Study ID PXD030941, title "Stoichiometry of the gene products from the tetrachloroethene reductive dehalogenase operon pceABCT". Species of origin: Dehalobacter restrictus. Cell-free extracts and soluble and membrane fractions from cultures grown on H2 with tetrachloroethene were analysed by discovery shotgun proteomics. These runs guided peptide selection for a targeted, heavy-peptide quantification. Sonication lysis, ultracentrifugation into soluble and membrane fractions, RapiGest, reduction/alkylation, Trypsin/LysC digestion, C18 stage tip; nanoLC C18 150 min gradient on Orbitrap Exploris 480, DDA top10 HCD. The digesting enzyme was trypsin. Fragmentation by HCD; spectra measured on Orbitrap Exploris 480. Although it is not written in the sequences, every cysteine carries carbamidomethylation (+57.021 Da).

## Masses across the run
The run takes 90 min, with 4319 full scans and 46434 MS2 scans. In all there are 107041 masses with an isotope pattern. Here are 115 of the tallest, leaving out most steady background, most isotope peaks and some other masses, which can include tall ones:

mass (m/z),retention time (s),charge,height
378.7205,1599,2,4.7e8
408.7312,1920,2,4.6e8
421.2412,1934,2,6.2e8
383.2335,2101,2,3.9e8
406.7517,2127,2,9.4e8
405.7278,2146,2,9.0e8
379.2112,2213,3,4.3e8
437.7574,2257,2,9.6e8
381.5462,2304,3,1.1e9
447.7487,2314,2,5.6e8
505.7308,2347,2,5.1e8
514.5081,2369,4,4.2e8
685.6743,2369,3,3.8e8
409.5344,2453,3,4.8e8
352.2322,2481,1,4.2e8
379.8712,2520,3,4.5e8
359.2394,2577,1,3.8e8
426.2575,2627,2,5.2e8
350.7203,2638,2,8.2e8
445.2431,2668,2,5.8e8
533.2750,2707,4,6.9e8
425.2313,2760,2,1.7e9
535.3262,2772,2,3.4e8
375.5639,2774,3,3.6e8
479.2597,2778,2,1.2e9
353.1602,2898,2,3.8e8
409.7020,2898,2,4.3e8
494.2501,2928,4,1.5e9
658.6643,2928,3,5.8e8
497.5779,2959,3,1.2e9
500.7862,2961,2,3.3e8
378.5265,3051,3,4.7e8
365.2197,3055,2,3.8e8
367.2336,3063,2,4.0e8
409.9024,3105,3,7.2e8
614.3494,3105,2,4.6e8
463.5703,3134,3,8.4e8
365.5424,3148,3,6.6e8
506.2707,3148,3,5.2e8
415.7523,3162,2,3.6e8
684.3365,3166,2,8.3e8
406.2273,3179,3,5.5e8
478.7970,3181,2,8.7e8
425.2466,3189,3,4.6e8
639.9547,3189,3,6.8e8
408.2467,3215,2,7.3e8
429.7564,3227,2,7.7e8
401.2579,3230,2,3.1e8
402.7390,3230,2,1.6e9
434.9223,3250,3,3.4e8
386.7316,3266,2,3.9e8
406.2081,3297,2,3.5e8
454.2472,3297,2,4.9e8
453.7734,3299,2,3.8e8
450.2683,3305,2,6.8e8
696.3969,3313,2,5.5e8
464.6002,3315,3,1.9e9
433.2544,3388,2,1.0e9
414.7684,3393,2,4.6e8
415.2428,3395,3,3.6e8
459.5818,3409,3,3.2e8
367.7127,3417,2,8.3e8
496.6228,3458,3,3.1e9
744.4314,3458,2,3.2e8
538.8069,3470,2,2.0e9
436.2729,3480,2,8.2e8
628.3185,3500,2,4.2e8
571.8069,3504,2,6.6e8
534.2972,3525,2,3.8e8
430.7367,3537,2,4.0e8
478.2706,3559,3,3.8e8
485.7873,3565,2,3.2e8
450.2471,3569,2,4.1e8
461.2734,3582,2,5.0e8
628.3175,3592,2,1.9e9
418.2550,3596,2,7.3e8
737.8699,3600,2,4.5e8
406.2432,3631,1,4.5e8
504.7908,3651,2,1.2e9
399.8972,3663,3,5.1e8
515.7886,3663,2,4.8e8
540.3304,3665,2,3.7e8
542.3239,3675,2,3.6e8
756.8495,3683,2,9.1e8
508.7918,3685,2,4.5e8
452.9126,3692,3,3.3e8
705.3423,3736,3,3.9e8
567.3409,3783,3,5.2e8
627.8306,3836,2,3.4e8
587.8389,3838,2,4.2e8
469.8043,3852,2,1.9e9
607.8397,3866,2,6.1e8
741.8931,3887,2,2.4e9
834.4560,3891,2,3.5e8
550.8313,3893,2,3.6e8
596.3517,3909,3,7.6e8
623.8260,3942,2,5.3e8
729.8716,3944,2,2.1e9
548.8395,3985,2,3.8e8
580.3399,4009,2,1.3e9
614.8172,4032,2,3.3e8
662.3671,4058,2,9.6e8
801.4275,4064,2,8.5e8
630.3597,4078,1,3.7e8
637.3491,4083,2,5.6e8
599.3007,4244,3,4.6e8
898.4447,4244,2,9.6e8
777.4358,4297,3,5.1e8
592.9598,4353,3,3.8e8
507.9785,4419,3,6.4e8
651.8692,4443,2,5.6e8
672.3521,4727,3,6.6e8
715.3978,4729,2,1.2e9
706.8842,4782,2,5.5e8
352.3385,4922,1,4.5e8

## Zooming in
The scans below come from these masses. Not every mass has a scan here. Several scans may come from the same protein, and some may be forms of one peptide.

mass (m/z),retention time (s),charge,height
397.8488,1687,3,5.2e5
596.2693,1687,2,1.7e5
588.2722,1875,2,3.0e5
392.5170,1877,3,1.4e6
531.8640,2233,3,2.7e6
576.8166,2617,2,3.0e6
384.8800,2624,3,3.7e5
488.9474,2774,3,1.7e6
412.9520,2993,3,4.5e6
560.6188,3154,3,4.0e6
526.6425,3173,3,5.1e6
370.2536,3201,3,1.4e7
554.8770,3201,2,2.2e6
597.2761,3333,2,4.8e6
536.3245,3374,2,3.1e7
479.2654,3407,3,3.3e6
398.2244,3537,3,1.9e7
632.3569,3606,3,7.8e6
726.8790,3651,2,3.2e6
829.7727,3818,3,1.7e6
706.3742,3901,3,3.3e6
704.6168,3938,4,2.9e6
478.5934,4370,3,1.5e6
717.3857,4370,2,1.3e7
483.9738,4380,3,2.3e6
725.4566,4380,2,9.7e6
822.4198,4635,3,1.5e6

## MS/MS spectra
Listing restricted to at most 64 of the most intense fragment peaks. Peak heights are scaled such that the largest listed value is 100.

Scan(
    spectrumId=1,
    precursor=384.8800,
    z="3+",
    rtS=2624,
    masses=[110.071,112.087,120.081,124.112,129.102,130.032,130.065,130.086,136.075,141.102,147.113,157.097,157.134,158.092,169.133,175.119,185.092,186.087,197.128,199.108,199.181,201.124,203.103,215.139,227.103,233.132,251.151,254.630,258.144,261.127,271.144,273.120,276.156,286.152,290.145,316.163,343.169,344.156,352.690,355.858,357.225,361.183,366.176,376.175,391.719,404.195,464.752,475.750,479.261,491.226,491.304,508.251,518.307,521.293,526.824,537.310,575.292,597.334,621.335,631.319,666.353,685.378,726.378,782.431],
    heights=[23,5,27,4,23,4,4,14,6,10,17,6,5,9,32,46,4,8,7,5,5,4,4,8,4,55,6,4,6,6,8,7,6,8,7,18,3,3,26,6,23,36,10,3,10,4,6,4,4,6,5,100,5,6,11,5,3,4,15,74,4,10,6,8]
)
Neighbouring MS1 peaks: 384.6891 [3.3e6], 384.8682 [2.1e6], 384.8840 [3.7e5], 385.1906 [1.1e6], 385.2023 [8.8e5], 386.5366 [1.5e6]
Best match: LHDIPTTVEK [90%]
From: Orotidine 5'-phosphate decarboxylase (pyrF, A0A857DK19)
Peak assignments: 110.071 -> imm H | 129.102 -> y1-H2O | 130.086 -> y1-NH3 | 147.113 -> y1 | 251.151 -> b2 | 258.144 -> y2-H2O | 276.156 -> y2 | 366.176 -> b3 | 479.261 -> b4

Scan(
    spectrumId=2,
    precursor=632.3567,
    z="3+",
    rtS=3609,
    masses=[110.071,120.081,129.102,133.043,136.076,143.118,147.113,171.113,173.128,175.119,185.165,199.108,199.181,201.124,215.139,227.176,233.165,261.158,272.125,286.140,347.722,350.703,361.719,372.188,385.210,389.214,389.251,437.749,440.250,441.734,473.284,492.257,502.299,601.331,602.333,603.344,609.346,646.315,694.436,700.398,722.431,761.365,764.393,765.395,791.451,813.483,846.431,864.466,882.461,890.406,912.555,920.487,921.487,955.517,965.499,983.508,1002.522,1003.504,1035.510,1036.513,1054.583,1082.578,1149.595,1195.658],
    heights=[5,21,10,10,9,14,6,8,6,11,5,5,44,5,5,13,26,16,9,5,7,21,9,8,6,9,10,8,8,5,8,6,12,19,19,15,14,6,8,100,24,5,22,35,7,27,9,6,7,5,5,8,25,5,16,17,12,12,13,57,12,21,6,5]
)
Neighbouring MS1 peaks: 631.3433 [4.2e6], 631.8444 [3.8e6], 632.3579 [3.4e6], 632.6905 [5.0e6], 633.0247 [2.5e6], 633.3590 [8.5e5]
Best match: GINRPAICTVLPTLQGGK [99%]
From: Phosphate acyltransferase (plsX, A0A857DMD8)
Peak assignments: 129.102 -> y1-H2O | 133.043 -> imm C(cam) | 143.118 -> a2 | 147.113 -> y1 | 171.113 -> b2 | 173.128 -> internal-TV-CO | 199.108 -> internal-PT | 201.124 -> internal-TV | 215.139 -> internal-TL | 261.158 -> y3 | 350.703 -> y7²⁺ | 361.719 -> b7²⁺ | 372.188 -> y4-NH3 | 389.214 -> y4 | 440.250 -> internal-PTLQ | 441.734 -> b8²⁺ | 492.257 -> b9²⁺ | 502.299 -> y5 | 603.344 -> y6 | 609.346 -> b6 | 694.436 -> a7 | 700.398 -> y7 | 722.431 -> b7 | 813.483 -> y8 | 882.461 -> b8 | 912.555 -> y9 | 955.517 -> a9 | 965.499 -> b9-H2O | 983.508 -> b9 | 1054.583 -> a10 | 1082.578 -> b10 | 1195.658 -> b11

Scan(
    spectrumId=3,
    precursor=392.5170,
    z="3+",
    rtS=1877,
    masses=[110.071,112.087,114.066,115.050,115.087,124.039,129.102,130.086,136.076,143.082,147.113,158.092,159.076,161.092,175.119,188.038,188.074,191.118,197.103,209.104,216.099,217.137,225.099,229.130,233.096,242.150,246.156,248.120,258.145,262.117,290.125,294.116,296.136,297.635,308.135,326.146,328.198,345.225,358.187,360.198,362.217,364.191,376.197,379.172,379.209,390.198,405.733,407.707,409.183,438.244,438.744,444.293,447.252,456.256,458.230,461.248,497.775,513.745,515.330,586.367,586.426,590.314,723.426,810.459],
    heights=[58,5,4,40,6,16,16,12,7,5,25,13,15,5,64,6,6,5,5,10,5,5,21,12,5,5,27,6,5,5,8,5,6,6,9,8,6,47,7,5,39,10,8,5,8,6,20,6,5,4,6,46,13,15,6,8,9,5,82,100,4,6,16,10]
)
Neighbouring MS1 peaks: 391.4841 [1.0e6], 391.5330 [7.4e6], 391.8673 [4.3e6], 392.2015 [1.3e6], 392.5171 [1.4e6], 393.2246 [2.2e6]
Best match: METSHSLNEK [90%]
From: Orotidine 5'-phosphate decarboxylase (pyrF, A0A857DK19)
Peak assignments: 110.071 -> imm H | 129.102 -> y1-H2O | 130.086 -> y1-NH3 | 147.113 -> y1 | 233.096 -> a2 | 258.145 -> y2-H2O | 364.191 -> y6²⁺ | 390.198 -> y3 | 407.707 -> y7²⁺ | 458.230 -> y8²⁺ | 513.745 -> y9-H2O²⁺ | 590.314 -> y5
Likely co-fragmented peptide: GGM[+15.9949]TSHAAVVAR, 3+, precursor 391.53. Ions: 115.050 -> b2 | 175.119 -> y1 | 246.156 -> y2 | 345.225 -> y3 | 444.293 -> y4 | 515.330 -> y5 | 586.367 -> y6 | 723.426 -> y7 | 810.459 -> y8

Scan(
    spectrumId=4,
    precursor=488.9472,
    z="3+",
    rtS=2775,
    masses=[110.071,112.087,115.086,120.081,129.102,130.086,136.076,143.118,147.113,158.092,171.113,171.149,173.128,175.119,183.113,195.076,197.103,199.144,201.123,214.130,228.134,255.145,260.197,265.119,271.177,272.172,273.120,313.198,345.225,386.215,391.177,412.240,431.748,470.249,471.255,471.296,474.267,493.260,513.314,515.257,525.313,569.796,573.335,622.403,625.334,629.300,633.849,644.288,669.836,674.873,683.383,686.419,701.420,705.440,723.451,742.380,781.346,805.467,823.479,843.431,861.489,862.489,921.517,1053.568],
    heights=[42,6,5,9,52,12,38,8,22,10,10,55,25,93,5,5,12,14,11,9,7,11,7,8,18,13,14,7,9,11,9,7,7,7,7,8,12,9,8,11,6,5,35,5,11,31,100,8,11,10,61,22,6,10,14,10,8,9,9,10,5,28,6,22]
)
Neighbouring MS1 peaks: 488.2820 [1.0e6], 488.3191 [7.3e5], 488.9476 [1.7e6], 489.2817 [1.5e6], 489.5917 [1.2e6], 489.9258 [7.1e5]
Best match: VVGRPITLNENPR [99%]
From: Orotidine 5'-phosphate decarboxylase (pyrF, A0A857DK19)
Peak assignments: 112.087 -> imm R-NH3 | 158.092 -> y1-NH3 | 171.149 -> a2 | 175.119 -> y1 | 199.144 -> b2 | 214.130 -> internal-GR | 228.134 -> internal-LN | 255.145 -> y2-NH3 | 272.172 -> y2 | 313.198 -> internal-VGR | 386.215 -> y3 | 470.249 -> y8-NH3²⁺ | 515.257 -> y4 | 622.403 -> b6 | 625.334 -> y11-NH3²⁺ | 629.300 -> y5 | 633.849 -> y11²⁺ | 674.873 -> y12-NH3²⁺ | 683.383 -> y12²⁺ | 705.440 -> b7-H2O | 723.451 -> b7 | 742.380 -> y6 | 843.431 -> y7 | 1053.568 -> y9

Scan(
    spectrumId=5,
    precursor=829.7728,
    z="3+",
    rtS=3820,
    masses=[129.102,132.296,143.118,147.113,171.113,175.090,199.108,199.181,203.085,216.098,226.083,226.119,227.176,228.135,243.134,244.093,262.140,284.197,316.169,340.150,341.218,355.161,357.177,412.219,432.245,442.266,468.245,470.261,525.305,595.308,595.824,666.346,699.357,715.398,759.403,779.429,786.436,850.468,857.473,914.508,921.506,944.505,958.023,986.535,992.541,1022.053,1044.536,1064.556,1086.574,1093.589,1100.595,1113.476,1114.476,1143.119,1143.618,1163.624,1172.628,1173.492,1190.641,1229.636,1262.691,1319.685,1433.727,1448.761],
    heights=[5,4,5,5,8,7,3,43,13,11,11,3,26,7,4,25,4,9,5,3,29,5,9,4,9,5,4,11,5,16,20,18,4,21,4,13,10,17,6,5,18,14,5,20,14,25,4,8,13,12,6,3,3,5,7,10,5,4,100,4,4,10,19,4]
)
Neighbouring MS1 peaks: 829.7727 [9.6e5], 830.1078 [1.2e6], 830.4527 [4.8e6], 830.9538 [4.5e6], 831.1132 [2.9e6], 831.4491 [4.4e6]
Best match: MALEAGSSYLVVGRPITLNENPR [90%]
From: Orotidine 5'-phosphate decarboxylase (pyrF, A0A857DK19)
Peak assignments: 175.090 -> a2 | 203.085 -> b2 | 316.169 -> b3 | 914.508 -> y16²⁺ | 958.023 -> y17²⁺ | 986.535 -> y18²⁺ | 1022.053 -> y19²⁺ | 1086.574 -> y20²⁺ | 1143.119 -> y21²⁺ | 1143.618 -> y21²⁺ iso1

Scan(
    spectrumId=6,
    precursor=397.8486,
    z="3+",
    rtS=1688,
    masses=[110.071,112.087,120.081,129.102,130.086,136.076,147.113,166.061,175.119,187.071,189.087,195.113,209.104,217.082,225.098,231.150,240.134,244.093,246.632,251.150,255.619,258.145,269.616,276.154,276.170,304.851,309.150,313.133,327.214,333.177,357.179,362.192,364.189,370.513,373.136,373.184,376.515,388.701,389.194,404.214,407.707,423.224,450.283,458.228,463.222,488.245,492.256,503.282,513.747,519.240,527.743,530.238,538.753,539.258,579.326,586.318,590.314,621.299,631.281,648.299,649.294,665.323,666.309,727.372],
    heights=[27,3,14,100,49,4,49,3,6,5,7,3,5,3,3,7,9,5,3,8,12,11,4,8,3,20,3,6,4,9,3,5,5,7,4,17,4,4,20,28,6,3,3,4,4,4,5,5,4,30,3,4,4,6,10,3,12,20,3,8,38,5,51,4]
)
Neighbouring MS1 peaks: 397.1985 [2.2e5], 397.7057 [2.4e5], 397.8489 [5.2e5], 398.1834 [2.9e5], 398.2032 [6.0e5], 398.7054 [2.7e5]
Compared with scan 3, the neutral mass is about 15.99 Da heavier. The peaks in common include that scan's y1, y5, y6²⁺, y7²⁺ and y8²⁺.
Best match: M[+15.9949]ETSHSLNEK [99%]
From: Orotidine 5'-phosphate decarboxylase (pyrF, A0A857DK19)
Peak assignments: 110.071 -> imm H | 129.102 -> y1-H2O | 130.086 -> y1-NH3 | 147.113 -> y1 | 258.145 -> y2-H2O | 276.154 -> y2 | 357.179 -> internal-LNE | 364.189 -> y6²⁺ | 376.515 -> p-CH4SO³⁺ | 407.707 -> y7²⁺ | 458.228 -> y8²⁺ | 503.282 -> y4 | 513.747 -> y9-H2O²⁺ | 590.314 -> y5 | 727.372 -> y6

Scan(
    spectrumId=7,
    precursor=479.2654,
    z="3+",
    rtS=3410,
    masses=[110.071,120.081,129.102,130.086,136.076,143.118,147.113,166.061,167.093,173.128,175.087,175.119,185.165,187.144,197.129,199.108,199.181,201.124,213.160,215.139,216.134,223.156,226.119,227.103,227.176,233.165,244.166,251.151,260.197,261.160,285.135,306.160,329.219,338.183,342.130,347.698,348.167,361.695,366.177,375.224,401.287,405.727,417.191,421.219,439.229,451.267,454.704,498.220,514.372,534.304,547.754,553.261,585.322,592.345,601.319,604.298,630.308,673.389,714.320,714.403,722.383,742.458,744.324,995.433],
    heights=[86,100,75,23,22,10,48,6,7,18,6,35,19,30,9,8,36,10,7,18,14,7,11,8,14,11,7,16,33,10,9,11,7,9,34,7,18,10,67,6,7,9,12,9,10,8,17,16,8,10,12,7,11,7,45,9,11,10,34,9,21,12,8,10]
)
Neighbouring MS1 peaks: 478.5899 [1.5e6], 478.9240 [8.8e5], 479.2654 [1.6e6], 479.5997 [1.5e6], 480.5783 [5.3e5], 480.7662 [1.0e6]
Best match: DKIDLHIPEDLK [99%]
From: Phosphate acyltransferase (plsX, A0A857DMD8)
Peak assignments: 110.071 -> imm H | 129.102 -> y1-H2O | 130.086 -> y1-NH3 | 147.113 -> y1 | 216.134 -> a2 | 226.119 -> b2-H2O | 227.103 -> b2-NH3 | 260.197 -> y2 | 329.219 -> a3 | 342.130 -> internal-PED | 361.695 -> b6²⁺ | 366.177 -> internal-DLH | 375.224 -> y3 | 585.322 -> b5 | 601.319 -> y5 | 714.403 -> y6 | 722.383 -> b6

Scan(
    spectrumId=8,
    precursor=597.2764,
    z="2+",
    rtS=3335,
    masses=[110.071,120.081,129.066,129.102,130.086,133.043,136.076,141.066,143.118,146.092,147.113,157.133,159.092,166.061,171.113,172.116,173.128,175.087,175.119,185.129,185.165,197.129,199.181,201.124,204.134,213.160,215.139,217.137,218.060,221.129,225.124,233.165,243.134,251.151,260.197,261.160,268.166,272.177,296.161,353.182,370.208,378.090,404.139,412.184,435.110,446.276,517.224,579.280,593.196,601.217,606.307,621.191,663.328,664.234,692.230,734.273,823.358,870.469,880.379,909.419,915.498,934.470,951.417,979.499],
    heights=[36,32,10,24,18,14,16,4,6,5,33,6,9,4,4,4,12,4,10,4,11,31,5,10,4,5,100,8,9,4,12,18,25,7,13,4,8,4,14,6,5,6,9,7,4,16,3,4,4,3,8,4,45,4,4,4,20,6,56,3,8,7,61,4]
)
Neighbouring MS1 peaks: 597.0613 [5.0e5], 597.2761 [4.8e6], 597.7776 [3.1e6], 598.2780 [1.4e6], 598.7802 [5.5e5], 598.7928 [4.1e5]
Best match: ELAGCGCWLK [99%]
From: Orotidine 5'-phosphate decarboxylase (pyrF, A0A857DK19)
Peak assignments: 129.066 -> internal-AG | 129.102 -> y1-H2O | 130.086 -> y1-NH3 | 133.043 -> imm C(cam) | 147.113 -> y1 | 157.133 -> internal-LA-CO | 159.092 -> imm W | 185.129 -> internal-LA | 215.139 -> a2 | 218.060 -> internal-GC | 225.124 -> b2-H2O | 243.134 -> b2 | 260.197 -> y2 | 296.161 -> b3-H2O | 353.182 -> b4-H2O | 378.090 -> internal-CGC | 404.139 -> internal-GCW | 412.184 -> y6²⁺ | 435.110 -> internal-GCGC | 446.276 -> y3 | 517.224 -> internal-GCWL | 606.307 -> y4 | 663.328 -> y5 | 823.358 -> y6 | 880.379 -> y7 | 951.417 -> y8

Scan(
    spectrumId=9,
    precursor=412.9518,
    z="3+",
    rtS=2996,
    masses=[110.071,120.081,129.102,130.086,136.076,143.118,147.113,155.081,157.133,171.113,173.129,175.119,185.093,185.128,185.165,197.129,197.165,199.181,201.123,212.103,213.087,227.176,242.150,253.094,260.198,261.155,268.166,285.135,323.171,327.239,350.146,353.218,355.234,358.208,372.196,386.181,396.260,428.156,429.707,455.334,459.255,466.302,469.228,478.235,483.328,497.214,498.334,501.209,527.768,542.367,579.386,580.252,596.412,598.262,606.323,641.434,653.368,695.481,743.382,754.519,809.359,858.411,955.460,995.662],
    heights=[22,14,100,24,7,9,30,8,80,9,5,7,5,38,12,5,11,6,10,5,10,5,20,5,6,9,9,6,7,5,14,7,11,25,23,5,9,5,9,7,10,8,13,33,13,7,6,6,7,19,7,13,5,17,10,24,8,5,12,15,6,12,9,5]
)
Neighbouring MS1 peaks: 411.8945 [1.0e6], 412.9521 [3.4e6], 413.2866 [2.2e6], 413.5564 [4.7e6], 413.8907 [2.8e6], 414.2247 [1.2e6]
Best match: KIGAILVKPGLK [99%]
From: Phosphate acyltransferase (plsX, A0A857DMD8)
Peak assignments: 129.102 -> y1-H2O | 130.086 -> y1-NH3 | 147.113 -> y1 | 260.198 -> y2 | 353.218 -> b4-NH3 | 396.260 -> y4-H2O | 455.334 -> a5 | 466.302 -> b5-NH3 | 483.328 -> b5 | 498.334 -> y10²⁺ | 542.367 -> y5 | 579.386 -> b6-NH3 | 596.412 -> b6 | 641.434 -> y6 | 695.481 -> b7 | 754.519 -> y7 | 995.662 -> y10

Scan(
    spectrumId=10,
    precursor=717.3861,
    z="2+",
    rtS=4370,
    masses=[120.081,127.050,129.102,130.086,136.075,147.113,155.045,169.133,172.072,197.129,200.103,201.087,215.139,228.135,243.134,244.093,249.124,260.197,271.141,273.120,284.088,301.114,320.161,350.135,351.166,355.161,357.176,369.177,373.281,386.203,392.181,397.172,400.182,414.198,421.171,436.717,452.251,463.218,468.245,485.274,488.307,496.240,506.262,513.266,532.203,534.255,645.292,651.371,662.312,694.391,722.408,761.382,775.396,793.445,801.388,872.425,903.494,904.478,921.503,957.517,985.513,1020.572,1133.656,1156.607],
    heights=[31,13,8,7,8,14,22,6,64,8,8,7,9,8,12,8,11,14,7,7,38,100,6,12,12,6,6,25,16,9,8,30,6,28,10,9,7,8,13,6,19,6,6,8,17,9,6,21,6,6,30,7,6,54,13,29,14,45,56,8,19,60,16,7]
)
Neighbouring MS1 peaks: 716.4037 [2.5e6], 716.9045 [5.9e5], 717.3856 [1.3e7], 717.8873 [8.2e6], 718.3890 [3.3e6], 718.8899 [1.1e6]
Best match: GNELVQAAYDLLK [99%]
From: Phosphate acyltransferase (plsX, A0A857DMD8)
Peak assignments: 129.102 -> y1-H2O | 130.086 -> y1-NH3 | 136.075 -> imm Y | 147.113 -> y1 | 155.045 -> b2-NH3 | 172.072 -> b2 | 200.103 -> internal-QA | 215.139 -> internal-EL-CO | 228.135 -> internal-VQ | 243.134 -> internal-EL | 244.093 -> internal-NE | 260.197 -> y2 | 271.141 -> internal-QAA | 273.120 -> a3 | 284.088 -> b3-NH3 | 301.114 -> b3 | 350.135 -> internal-AYD | 357.176 -> internal-NEL | 373.281 -> y3 | 386.203 -> a4 | 392.181 -> internal-YDL | 397.172 -> b4-NH3 | 414.198 -> b4 | 421.171 -> internal-AAYD | 452.251 -> y8-H2O²⁺ | 463.218 -> internal-AYDL | 485.274 -> a5 | 488.307 -> y4 | 496.240 -> b5-NH3 | 513.266 -> b5 | 651.371 -> y5 | 722.408 -> y6 | 793.445 -> y7 | 903.494 -> y8-H2O | 904.478 -> y8-NH3 | 921.503 -> y8 | 1020.572 -> y9 | 1133.656 -> y10

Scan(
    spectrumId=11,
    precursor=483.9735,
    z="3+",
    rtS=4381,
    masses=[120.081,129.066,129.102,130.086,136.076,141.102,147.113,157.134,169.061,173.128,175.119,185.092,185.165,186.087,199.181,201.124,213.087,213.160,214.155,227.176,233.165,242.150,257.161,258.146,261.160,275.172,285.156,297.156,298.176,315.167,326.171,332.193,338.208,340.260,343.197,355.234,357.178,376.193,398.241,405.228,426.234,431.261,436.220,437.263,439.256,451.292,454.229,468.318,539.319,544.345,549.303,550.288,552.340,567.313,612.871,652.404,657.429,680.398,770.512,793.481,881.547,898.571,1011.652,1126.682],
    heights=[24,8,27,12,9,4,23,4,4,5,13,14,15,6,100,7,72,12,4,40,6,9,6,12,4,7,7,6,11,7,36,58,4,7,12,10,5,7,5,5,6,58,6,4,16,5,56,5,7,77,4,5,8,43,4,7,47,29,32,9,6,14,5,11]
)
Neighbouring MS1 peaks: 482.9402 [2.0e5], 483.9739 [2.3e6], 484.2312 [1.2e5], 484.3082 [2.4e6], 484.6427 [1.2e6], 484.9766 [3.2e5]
Best match: ILPDIQIILVGQK [99%]
From: Phosphate acyltransferase (plsX, A0A857DMD8)
Peak assignments: 129.102 -> y1-H2O | 130.086 -> y1-NH3 | 147.113 -> y1 | 185.092 -> internal-PD-CO | 185.165 -> internal-LV-CO | 186.087 -> internal-GQ | 199.181 -> a2 | 213.087 -> internal-PD | 213.160 -> internal-LV | 214.155 -> internal-IQ-CO | 227.176 -> b2 | 242.150 -> internal-IQ | 257.161 -> y2-H2O | 258.146 -> y2-NH3 | 275.172 -> y2 | 285.156 -> internal-VGQ | 315.167 -> y3-NH3 | 326.171 -> internal-LPD | 332.193 -> y3 | 340.260 -> internal-IIL | 355.234 -> internal-IQI | 357.178 -> internal-DIQ | 398.241 -> internal-LVGQ | 431.261 -> y4 | 439.256 -> b4 | 454.229 -> internal-PDIQ | 468.318 -> internal-IQII | 544.345 -> y5 | 552.340 -> b5 | 567.313 -> internal-PDIQI | 652.404 -> a6 | 657.429 -> y6 | 680.398 -> b6 | 770.512 -> y7 | 793.481 -> b7 | 881.547 -> y8-NH3 | 898.571 -> y8 | 1011.652 -> y9 | 1126.682 -> y10

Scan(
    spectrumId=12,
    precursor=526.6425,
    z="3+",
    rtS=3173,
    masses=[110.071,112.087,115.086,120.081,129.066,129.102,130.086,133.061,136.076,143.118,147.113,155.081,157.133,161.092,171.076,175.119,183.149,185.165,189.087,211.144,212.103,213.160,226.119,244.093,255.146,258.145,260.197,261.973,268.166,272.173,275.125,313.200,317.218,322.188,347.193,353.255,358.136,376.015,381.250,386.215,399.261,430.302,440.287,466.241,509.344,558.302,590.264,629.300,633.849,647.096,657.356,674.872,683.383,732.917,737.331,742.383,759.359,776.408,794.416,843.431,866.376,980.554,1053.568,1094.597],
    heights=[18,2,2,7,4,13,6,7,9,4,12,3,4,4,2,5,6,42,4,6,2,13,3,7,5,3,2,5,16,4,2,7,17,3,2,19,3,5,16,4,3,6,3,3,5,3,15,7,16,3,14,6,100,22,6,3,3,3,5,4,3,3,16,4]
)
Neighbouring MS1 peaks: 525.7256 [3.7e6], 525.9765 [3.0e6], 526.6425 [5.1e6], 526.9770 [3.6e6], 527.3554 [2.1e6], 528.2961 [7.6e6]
Against scan 4, the neutral mass is about 113.09 Da heavier. Shared peaks include that scan's y2, y3, y5, y6, y7, y9, y11²⁺ and y12²⁺.
Best match: LVVGRPITLNENPR [99%]
From: Orotidine 5'-phosphate decarboxylase (pyrF, A0A857DK19)
Peak assignments: 112.087 -> imm R-NH3 | 175.119 -> y1 | 183.149 -> internal-PI-CO | 185.165 -> a2 | 211.144 -> internal-PI | 212.103 -> internal-NP | 213.160 -> b2 | 244.093 -> internal-NE | 255.146 -> y2-NH3 | 272.173 -> y2 | 313.200 -> internal-VGR | 358.136 -> internal-NEN | 386.215 -> y3 | 629.300 -> y5 | 633.849 -> y11²⁺ | 674.872 -> y12-NH3²⁺ | 683.383 -> y12²⁺ | 732.917 -> y13²⁺ | 742.383 -> y6 | 843.431 -> y7 | 1053.568 -> y9

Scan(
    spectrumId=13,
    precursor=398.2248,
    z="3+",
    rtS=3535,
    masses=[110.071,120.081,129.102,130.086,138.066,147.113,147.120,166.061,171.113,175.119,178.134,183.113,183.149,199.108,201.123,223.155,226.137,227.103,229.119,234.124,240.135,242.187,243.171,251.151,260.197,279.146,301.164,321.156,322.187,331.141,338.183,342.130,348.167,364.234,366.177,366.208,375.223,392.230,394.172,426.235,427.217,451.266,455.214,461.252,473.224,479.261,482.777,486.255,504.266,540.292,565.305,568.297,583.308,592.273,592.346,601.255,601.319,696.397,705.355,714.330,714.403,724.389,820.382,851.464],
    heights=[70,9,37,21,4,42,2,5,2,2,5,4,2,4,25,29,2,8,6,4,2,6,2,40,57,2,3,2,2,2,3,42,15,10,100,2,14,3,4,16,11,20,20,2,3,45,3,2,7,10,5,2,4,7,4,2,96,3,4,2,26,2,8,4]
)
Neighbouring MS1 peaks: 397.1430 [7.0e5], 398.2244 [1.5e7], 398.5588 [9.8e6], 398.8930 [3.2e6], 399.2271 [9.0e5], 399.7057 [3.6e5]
Against scan 7, this peptide measures about 243.12 Da lighter. Recurring here: that scan's y1, y2, y3, y5 and y6. Shifted by that mass, divided by the ion's charge: that scan's b6 to 479.261 (b4 here), b6²⁺ to 240.135 (b4²⁺ here).
Best match: IDLHIPEDLK [99%]
From: Phosphate acyltransferase (plsX, A0A857DMD8)
Peak assignments: 110.071 -> imm H | 129.102 -> y1-H2O | 130.086 -> y1-NH3 | 147.113 -> y1 | 199.108 -> internal-PE-CO | 201.123 -> a2 | 223.155 -> internal-LH-CO | 227.103 -> internal-PE | 229.119 -> b2 | 240.135 -> b4²⁺ | 242.187 -> y2-H2O | 243.171 -> y2-NH3 | 251.151 -> internal-LH | 260.197 -> y2 | 301.164 -> y5²⁺ | 322.187 -> y8³⁺ | 342.130 -> internal-PED | 364.234 -> internal-LHI | 366.177 -> internal-DLH | 375.223 -> y3 | 426.235 -> y7²⁺ | 451.266 -> a4 | 455.214 -> internal-IPED | 461.252 -> b4-H2O | 479.261 -> b4 | 482.777 -> y8²⁺ | 486.255 -> y4-H2O | 504.266 -> y4 | 540.292 -> y9²⁺ | 583.308 -> y5-H2O | 592.346 -> b5 | 601.319 -> y5 | 696.397 -> y6-H2O | 714.403 -> y6 | 851.464 -> y7

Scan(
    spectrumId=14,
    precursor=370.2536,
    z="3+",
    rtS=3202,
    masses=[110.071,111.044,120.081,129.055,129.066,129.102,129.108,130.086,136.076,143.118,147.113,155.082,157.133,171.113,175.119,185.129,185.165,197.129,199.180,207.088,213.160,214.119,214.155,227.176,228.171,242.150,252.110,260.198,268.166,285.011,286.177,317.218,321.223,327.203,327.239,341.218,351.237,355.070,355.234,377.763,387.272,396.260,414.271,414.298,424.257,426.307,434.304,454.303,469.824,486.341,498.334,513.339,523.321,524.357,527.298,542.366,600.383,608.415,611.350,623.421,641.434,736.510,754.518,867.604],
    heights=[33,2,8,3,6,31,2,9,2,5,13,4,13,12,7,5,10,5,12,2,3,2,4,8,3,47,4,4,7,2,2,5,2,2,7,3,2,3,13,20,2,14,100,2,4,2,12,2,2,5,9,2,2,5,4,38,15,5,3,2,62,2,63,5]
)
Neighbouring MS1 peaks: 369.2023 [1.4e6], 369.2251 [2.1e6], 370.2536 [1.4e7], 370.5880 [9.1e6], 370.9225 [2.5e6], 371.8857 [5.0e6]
Relative to scan 9, the neutral mass is about 128.09 Da lighter. The peaks in common include scan 9's y1, y2, y5, y6, y7 and y10²⁺. Moved by the same mass: that scan's b5 to 355.234 (b4 here).
Best match: IGAILVKPGLK [99%]
From: Phosphate acyltransferase (plsX, A0A857DMD8)
Peak assignments: 129.066 -> internal-GA | 129.102 -> y1-H2O | 130.086 -> y1-NH3 | 143.118 -> a2 | 147.113 -> y1 | 155.082 -> internal-PG | 157.133 -> internal-AI-CO | 171.113 -> b2 | 185.129 -> internal-AI | 185.165 -> internal-LV-CO | 199.180 -> internal-IL-CO | 213.160 -> internal-LV | 214.155 -> a3 | 227.176 -> internal-IL | 228.171 -> internal-VK | 242.150 -> b3 | 260.198 -> y2 | 268.166 -> internal-PGL | 317.218 -> y3 | 321.223 -> y6²⁺ | 327.239 -> a4 | 355.234 -> b4 | 377.763 -> y7²⁺ | 396.260 -> y4-H2O | 414.271 -> y4 | 434.304 -> y8²⁺ | 469.824 -> y9²⁺ | 498.334 -> y10²⁺ | 542.366 -> y5 | 641.434 -> y6 | 754.518 -> y7 | 867.604 -> y8

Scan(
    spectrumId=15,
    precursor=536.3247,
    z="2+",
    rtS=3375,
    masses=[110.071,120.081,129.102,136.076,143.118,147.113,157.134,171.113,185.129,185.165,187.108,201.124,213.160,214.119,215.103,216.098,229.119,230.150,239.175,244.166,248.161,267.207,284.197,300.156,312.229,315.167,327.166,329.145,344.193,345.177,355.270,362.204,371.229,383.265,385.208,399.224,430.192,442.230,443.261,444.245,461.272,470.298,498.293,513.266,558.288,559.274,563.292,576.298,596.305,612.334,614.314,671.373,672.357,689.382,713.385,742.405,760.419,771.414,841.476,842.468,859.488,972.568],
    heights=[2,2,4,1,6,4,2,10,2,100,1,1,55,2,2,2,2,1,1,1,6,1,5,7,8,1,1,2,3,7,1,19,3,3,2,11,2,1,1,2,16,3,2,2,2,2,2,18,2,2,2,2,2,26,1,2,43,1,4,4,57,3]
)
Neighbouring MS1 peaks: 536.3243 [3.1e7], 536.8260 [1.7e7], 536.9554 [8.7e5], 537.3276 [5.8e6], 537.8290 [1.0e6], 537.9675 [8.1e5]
Best match: VIVALDVNTK [99%]
From: Orotidine 5'-phosphate decarboxylase (pyrF, A0A857DK19)
Peak assignments: 129.102 -> y1-H2O | 143.118 -> internal-VA-CO | 147.113 -> y1 | 157.134 -> internal-AL-CO | 171.113 -> internal-VA | 185.129 -> internal-AL | 185.165 -> a2 | 187.108 -> internal-DV-CO | 201.124 -> internal-LD-CO | 213.160 -> b2 | 214.119 -> internal-VN | 215.103 -> internal-DV | 216.098 -> internal-NT | 229.119 -> internal-LD | 230.150 -> y2-H2O | 248.161 -> y2 | 284.197 -> internal-IVA | 300.156 -> internal-ALD | 312.229 -> b3 | 315.167 -> internal-VNT | 329.145 -> internal-DVN | 344.193 -> y3-H2O | 345.177 -> y3-NH3 | 355.270 -> a4 | 362.204 -> y3 | 383.265 -> b4 | 399.224 -> internal-VALD | 430.192 -> internal-DVNT | 442.230 -> internal-LDVN | 443.261 -> y4-H2O | 444.245 -> y4-NH3 | 461.272 -> y4 | 558.288 -> y5-H2O | 559.274 -> y5-NH3 | 576.298 -> y5 | 671.373 -> y6-H2O | 672.357 -> y6-NH3 | 689.382 -> y6 | 742.405 -> y7-H2O | 760.419 -> y7 | 841.476 -> y8-H2O | 842.468 -> y8-NH3 | 859.488 -> y8 | 972.568 -> y9

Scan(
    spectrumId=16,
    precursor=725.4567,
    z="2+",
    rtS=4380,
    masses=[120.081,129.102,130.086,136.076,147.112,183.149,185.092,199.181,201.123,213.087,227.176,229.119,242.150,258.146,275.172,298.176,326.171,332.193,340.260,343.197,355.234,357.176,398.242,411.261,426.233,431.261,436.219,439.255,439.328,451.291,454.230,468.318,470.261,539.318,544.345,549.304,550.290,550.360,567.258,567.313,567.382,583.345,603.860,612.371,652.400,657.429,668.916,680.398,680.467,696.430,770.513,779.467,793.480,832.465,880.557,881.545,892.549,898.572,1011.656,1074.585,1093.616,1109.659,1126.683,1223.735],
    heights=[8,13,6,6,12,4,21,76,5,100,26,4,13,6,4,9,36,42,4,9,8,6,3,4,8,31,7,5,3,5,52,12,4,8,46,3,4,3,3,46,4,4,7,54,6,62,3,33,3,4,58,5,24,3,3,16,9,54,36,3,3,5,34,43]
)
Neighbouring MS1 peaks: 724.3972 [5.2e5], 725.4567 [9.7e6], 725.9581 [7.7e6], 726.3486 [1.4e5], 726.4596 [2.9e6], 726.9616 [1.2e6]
The same neutral mass as scan 11, at another charge and at about the same time. Recurring here: scan 11's y3, y4, y5, y6, y7, y8, y9 and y10.
Best match: ILPDIQIILVGQK [99%]
From: Phosphate acyltransferase (plsX, A0A857DMD8)
Peak assignments: 129.102 -> y1-H2O | 130.086 -> y1-NH3 | 147.112 -> y1 | 185.092 -> internal-PD-CO | 199.181 -> a2 | 201.123 -> internal-DI-CO | 213.087 -> internal-PD | 227.176 -> b2 | 229.119 -> internal-DI | 242.150 -> internal-IQ | 258.146 -> y2-NH3 | 275.172 -> y2 | 326.171 -> internal-LPD | 332.193 -> y3 | 340.260 -> internal-IIL | 355.234 -> internal-IQI | 357.176 -> internal-DIQ | 398.242 -> internal-LVGQ | 411.261 -> a4 | 431.261 -> y4 | 439.255 -> b4 | 439.328 -> internal-IILV | 454.230 -> internal-PDIQ | 468.318 -> internal-IQII | 470.261 -> internal-DIQI | 544.345 -> y5 | 567.313 -> internal-PDIQI | 603.860 -> y11-NH3²⁺ | 612.371 -> y11²⁺ | 652.400 -> a6 | 657.429 -> y6 | 668.916 -> y12²⁺ | 680.398 -> b6 | 770.513 -> y7 | 793.480 -> b7 | 881.545 -> y8-NH3 | 898.572 -> y8 | 1011.656 -> y9 | 1109.659 -> y10-NH3 | 1126.683 -> y10 | 1223.735 -> y11

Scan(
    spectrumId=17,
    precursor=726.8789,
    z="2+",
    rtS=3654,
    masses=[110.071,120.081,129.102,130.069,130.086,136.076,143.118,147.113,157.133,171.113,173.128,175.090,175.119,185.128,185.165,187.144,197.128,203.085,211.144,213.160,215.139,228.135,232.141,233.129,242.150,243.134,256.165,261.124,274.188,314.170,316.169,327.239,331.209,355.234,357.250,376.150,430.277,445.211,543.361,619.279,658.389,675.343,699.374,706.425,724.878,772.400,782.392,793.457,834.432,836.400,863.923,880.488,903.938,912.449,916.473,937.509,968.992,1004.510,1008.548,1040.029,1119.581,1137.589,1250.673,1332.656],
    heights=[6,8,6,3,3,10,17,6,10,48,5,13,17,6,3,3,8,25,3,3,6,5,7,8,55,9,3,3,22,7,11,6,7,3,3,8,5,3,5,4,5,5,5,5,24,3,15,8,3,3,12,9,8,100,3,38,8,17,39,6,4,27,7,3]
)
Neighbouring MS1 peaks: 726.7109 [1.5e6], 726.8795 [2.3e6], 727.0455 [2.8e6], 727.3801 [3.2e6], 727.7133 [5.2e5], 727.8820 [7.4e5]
Best match: MALEAGSSYLVVGR [99%]
From: Orotidine 5'-phosphate decarboxylase (pyrF, A0A857DK19)
Peak assignments: 136.076 -> imm Y | 175.090 -> a2 | 175.119 -> y1 | 203.085 -> b2 | 232.141 -> y2 | 256.165 -> internal-VVG | 314.170 -> internal-ALE | 316.169 -> b3 | 331.209 -> y3 | 430.277 -> y4 | 445.211 -> b4 | 543.361 -> y5 | 706.425 -> y6 | 793.457 -> y7 | 880.488 -> y8 | 937.509 -> y9 | 1008.548 -> y10 | 1119.581 -> y11-H2O | 1137.589 -> y11 | 1250.673 -> y12

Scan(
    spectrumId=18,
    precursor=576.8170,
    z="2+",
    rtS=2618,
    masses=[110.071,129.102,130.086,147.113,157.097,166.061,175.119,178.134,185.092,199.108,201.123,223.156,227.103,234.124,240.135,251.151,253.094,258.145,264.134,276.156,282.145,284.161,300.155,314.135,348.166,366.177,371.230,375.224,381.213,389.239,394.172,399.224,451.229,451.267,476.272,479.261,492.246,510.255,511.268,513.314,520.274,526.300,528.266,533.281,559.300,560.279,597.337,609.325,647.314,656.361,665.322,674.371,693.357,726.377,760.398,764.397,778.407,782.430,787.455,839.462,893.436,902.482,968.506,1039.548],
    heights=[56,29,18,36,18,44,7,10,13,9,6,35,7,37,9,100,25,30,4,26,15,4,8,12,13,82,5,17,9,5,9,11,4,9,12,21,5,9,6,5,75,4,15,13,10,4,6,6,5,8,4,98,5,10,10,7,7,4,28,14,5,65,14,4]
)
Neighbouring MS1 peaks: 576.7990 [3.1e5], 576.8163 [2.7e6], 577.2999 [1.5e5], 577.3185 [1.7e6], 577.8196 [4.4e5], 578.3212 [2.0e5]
Same neutral mass as scan 1, at another charge and at about the same time. Recurring here: that scan's b2, b3, b4, y1 and y2.
Best match: LHDIPTTVEK [99%]
From: Orotidine 5'-phosphate decarboxylase (pyrF, A0A857DK19)
Peak assignments: 110.071 -> imm H | 129.102 -> y1-H2O | 130.086 -> y1-NH3 | 147.113 -> y1 | 199.108 -> internal-PT | 201.123 -> internal-TV | 223.156 -> a2 | 251.151 -> b2 | 253.094 -> internal-HD | 258.145 -> y2-H2O | 276.156 -> y2 | 282.145 -> internal-PTT-H2O | 300.155 -> internal-PTT | 348.166 -> b3-H2O | 366.177 -> b3 | 375.224 -> y3 | 399.224 -> internal-PTTV | 451.267 -> a4 | 476.272 -> y4 | 479.261 -> b4 | 511.268 -> y9-H2O²⁺ | 520.274 -> y9²⁺ | 528.266 -> internal-PTTVE | 656.361 -> y6-H2O | 674.371 -> y6 | 760.398 -> b7-H2O | 778.407 -> b7 | 787.455 -> y7 | 902.482 -> y8 | 1039.548 -> y9
Likely co-fragmented peptide: SPELEAHLEK, 2+, precursor 576.80. Ions: 185.092 -> b2 | 314.135 -> b3 | 389.239 -> y3 | 526.300 -> y4 | 597.337 -> y5 | 726.377 -> y6 | 839.462 -> y7 | 968.506 -> y8

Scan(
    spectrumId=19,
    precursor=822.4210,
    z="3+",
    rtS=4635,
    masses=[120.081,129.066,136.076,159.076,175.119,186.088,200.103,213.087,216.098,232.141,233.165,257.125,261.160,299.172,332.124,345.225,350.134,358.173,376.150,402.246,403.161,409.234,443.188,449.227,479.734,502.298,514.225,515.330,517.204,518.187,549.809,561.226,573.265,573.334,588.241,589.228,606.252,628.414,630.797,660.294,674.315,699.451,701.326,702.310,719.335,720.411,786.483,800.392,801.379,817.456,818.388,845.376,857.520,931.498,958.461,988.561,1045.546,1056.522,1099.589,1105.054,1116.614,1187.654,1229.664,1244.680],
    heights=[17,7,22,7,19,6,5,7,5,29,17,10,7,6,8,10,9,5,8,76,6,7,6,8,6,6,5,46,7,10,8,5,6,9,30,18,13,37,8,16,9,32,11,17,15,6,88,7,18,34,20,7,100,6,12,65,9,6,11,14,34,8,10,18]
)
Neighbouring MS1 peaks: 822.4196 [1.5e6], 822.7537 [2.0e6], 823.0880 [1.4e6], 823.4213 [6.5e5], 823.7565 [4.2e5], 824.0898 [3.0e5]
Best match: EGYANALVSAGSTGAQMASALLGLGR [99%]
From: Phosphate acyltransferase (plsX, A0A857DMD8)
Peak assignments: 129.066 -> internal-AG | 136.076 -> imm Y | 159.076 -> a2 | 175.119 -> y1 | 186.088 -> internal-AN | 200.103 -> internal-AQ | 216.098 -> internal-SAG | 232.141 -> y2 | 257.125 -> internal-ANA | 299.172 -> internal-NAL | 332.124 -> b3-H2O | 345.225 -> y3 | 350.134 -> b3 | 358.173 -> internal-TGAQ | 402.246 -> y4 | 403.161 -> b4-H2O | 515.330 -> y5 | 517.204 -> b5-H2O | 518.187 -> b5-NH3 | 549.809 -> y11-H2O²⁺ | 588.241 -> b6-H2O | 589.228 -> b6-NH3 | 606.252 -> b6 | 628.414 -> y6 | 699.451 -> y7 | 701.326 -> b7-H2O | 702.310 -> b7-NH3 | 719.335 -> b7 | 786.483 -> y8 | 800.392 -> b8-H2O | 801.379 -> b8-NH3 | 857.520 -> y9 | 958.461 -> b10-H2O | 988.561 -> y10 | 1099.589 -> y11-NH3 | 1116.614 -> y11 | 1187.654 -> y12 | 1244.680 -> y13

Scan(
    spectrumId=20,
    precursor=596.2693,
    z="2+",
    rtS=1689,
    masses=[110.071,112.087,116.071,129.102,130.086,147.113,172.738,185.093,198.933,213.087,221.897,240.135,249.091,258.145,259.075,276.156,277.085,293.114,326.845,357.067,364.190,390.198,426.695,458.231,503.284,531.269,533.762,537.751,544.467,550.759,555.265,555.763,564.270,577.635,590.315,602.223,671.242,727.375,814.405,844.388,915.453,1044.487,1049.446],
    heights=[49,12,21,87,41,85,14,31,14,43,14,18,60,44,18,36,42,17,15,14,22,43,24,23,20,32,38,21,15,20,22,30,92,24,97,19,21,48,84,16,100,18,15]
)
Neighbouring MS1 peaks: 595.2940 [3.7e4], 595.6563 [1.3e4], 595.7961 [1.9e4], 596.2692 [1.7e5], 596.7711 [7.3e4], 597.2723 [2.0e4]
Same neutral mass as scan 6, at another charge and at about the same time. The peaks in common include scan 6's y1, y2, y4, y5, y6, y6²⁺ and y8²⁺.
Best match: M[+15.9949]ETSHSLNEK [99%]
From: Orotidine 5'-phosphate decarboxylase (pyrF, A0A857DK19)
Peak assignments: 110.071 -> imm H | 129.102 -> y1-H2O | 130.086 -> y1-NH3 | 147.113 -> y1 | 213.087 -> b2-CH4SO | 249.091 -> a2 | 258.145 -> y2-H2O | 259.075 -> b2-H2O | 276.156 -> y2 | 277.085 -> b2 | 364.190 -> y6²⁺ | 390.198 -> y3 | 458.231 -> y8²⁺ | 503.284 -> y4 | 564.270 -> p-CH4SO²⁺ | 590.315 -> y5 | 602.223 -> b5 | 671.242 -> b6-H2O | 727.375 -> y6 | 814.405 -> y7 | 915.453 -> y8 | 1044.487 -> y9

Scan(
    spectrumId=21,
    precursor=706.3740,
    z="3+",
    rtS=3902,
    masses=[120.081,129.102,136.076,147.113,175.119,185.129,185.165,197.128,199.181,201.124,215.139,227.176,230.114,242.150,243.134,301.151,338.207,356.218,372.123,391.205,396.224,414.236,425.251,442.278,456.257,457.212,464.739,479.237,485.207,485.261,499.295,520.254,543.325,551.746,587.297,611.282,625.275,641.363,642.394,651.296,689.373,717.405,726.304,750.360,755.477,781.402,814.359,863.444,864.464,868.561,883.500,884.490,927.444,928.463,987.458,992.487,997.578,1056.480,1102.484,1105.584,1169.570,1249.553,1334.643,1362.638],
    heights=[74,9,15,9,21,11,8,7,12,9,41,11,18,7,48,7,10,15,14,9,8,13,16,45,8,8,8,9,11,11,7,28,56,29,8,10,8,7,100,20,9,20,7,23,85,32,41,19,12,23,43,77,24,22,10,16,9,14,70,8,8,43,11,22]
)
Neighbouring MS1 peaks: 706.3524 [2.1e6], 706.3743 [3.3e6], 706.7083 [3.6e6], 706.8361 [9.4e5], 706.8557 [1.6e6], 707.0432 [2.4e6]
Best match: ILREECGEDFLLVTPGIR [99%]
From: Orotidine 5'-phosphate decarboxylase (pyrF, A0A857DK19)
Peak assignments: 120.081 -> imm F | 175.119 -> y1 | 199.181 -> a2 | 201.124 -> internal-VT | 227.176 -> b2 | 425.251 -> y4-NH3 | 442.278 -> y4 | 543.325 -> y5 | 551.746 -> b9²⁺ | 625.275 -> b10²⁺ | 641.363 -> b5 | 642.394 -> y6 | 755.477 -> y7 | 868.561 -> y8 | 987.458 -> b8 | 1102.484 -> b9 | 1249.553 -> b10 | 1334.643 -> a11 | 1362.638 -> b11

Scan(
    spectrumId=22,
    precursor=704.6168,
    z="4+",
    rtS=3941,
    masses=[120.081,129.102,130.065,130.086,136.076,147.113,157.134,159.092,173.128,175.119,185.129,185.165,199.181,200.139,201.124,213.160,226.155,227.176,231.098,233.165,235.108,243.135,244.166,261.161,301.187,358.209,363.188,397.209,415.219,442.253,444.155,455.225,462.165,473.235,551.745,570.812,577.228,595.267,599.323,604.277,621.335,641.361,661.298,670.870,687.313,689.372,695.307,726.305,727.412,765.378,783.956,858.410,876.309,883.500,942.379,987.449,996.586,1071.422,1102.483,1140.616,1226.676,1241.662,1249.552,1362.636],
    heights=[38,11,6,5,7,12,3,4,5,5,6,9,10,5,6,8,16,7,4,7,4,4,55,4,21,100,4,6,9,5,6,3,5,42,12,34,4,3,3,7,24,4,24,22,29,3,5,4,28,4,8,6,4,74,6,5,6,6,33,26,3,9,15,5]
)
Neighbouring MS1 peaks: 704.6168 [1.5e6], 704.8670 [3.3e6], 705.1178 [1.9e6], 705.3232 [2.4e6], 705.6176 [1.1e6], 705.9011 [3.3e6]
Against scan 21, the neutral mass is about 698.34 Da heavier. Recurring here: scan 21's b2, b5, b8, b9, b9²⁺, b10 and b11. Shifted by that mass: scan 21's y4 to 1140.616 (y10 here), y5 to 1241.662 (y11 here).
Best match: ILREECGEDFLLVTPGIRPAWSEK [99%]
From: Orotidine 5'-phosphate decarboxylase (pyrF, A0A857DK19)
Peak assignments: 120.081 -> imm F | 129.102 -> y1-H2O | 130.086 -> y1-NH3 | 147.113 -> y1 | 159.092 -> imm W | 199.181 -> a2 | 227.176 -> b2 | 363.188 -> y3 | 551.745 -> b9²⁺ | 570.812 -> y10²⁺ | 621.335 -> y11²⁺ | 641.361 -> b5 | 670.870 -> y12²⁺ | 727.412 -> y13²⁺ | 783.956 -> y14²⁺ | 858.410 -> b7 | 987.449 -> b8 | 1102.483 -> b9 | 1140.616 -> y10 | 1241.662 -> y11 | 1249.552 -> b10 | 1362.636 -> b11

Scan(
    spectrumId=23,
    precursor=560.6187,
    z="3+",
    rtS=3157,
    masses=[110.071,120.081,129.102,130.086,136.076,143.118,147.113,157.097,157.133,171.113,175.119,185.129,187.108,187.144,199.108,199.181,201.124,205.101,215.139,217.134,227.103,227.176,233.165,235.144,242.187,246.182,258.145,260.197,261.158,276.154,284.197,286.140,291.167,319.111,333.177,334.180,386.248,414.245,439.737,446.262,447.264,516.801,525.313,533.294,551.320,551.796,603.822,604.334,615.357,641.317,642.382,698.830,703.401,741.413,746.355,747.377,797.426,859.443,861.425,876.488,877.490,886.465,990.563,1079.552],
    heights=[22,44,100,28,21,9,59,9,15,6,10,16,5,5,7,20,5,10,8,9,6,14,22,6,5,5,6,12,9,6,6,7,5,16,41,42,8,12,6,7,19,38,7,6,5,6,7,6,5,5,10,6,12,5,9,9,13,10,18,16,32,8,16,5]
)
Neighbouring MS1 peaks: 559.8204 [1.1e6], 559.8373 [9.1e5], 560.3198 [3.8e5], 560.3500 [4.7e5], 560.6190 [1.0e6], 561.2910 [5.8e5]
Best match: IAVDAMGGDHAPGEIVK [90%]
From: Phosphate acyltransferase (plsX, A0A857DMD8)
Peak assignments: 110.071 -> imm H | 129.102 -> y1-H2O | 130.086 -> y1-NH3 | 147.113 -> y1 | 157.133 -> a2 | 185.129 -> b2 | 246.182 -> y2 | 284.197 -> b3 | 641.317 -> y13²⁺ | 642.382 -> y6 | 698.830 -> y14²⁺ | 1079.552 -> y11

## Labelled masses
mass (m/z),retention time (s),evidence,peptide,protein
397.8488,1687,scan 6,M[+15.9949]ETSHSLNEK,pyrF
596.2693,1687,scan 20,M[+15.9949]ETSHSLNEK,pyrF
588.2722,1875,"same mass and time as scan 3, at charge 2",METSHSLNEK,pyrF
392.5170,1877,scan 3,METSHSLNEK,pyrF
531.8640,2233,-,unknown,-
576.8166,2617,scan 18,LHDIPTTVEK,pyrF
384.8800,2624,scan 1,LHDIPTTVEK,pyrF
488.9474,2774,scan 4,VVGRPITLNENPR,pyrF
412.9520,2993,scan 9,KIGAILVKPGLK,plsX
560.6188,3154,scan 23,IAVDAMGGDHAPGEIVK,plsX
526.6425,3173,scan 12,LVVGRPITLNENPR,pyrF
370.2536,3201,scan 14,IGAILVKPGLK,plsX
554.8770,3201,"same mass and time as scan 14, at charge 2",IGAILVKPGLK,plsX
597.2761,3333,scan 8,ELAGCGCWLK,pyrF
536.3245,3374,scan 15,VIVALDVNTK,pyrF
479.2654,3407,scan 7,DKIDLHIPEDLK,plsX
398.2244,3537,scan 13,IDLHIPEDLK,plsX
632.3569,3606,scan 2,GINRPAICTVLPTLQGGK,plsX
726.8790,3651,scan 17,MALEAGSSYLVVGR,pyrF
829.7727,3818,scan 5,MALEAGSSYLVVGRPITLNENPR,pyrF
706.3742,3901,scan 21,ILREECGEDFLLVTPGIR,pyrF
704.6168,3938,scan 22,ILREECGEDFLLVTPGIRPAWSEK,pyrF
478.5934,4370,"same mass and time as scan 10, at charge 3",GNELVQAAYDLLK,plsX
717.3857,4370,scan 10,GNELVQAAYDLLK,plsX
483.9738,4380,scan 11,ILPDIQIILVGQK,plsX
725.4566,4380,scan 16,ILPDIQIILVGQK,plsX
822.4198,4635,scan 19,EGYANALVSAGSTGAQMASALLGLGR,plsX

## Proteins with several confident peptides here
- Scans 1, 3, 4, 5, 6, 8, 12, 15, 17, 18, 20, 21 and 22: 10 peptides of Orotidine 5'-phosphate decarboxylase (pyrF, A0A857DK19). These scans cover residues 1-20, 29-38, 68-77, 166-189 and 200-222 of its 230 residues.
- Scans 2, 7, 9, 10, 11, 13, 14, 16, 19 and 23: 9 peptides of Phosphate acyltransferase (plsX, A0A857DMD8). These scans cover residues 3-19, 27-51, 90-115, 118-135, 185-197 and 256-267 of its 331 residues.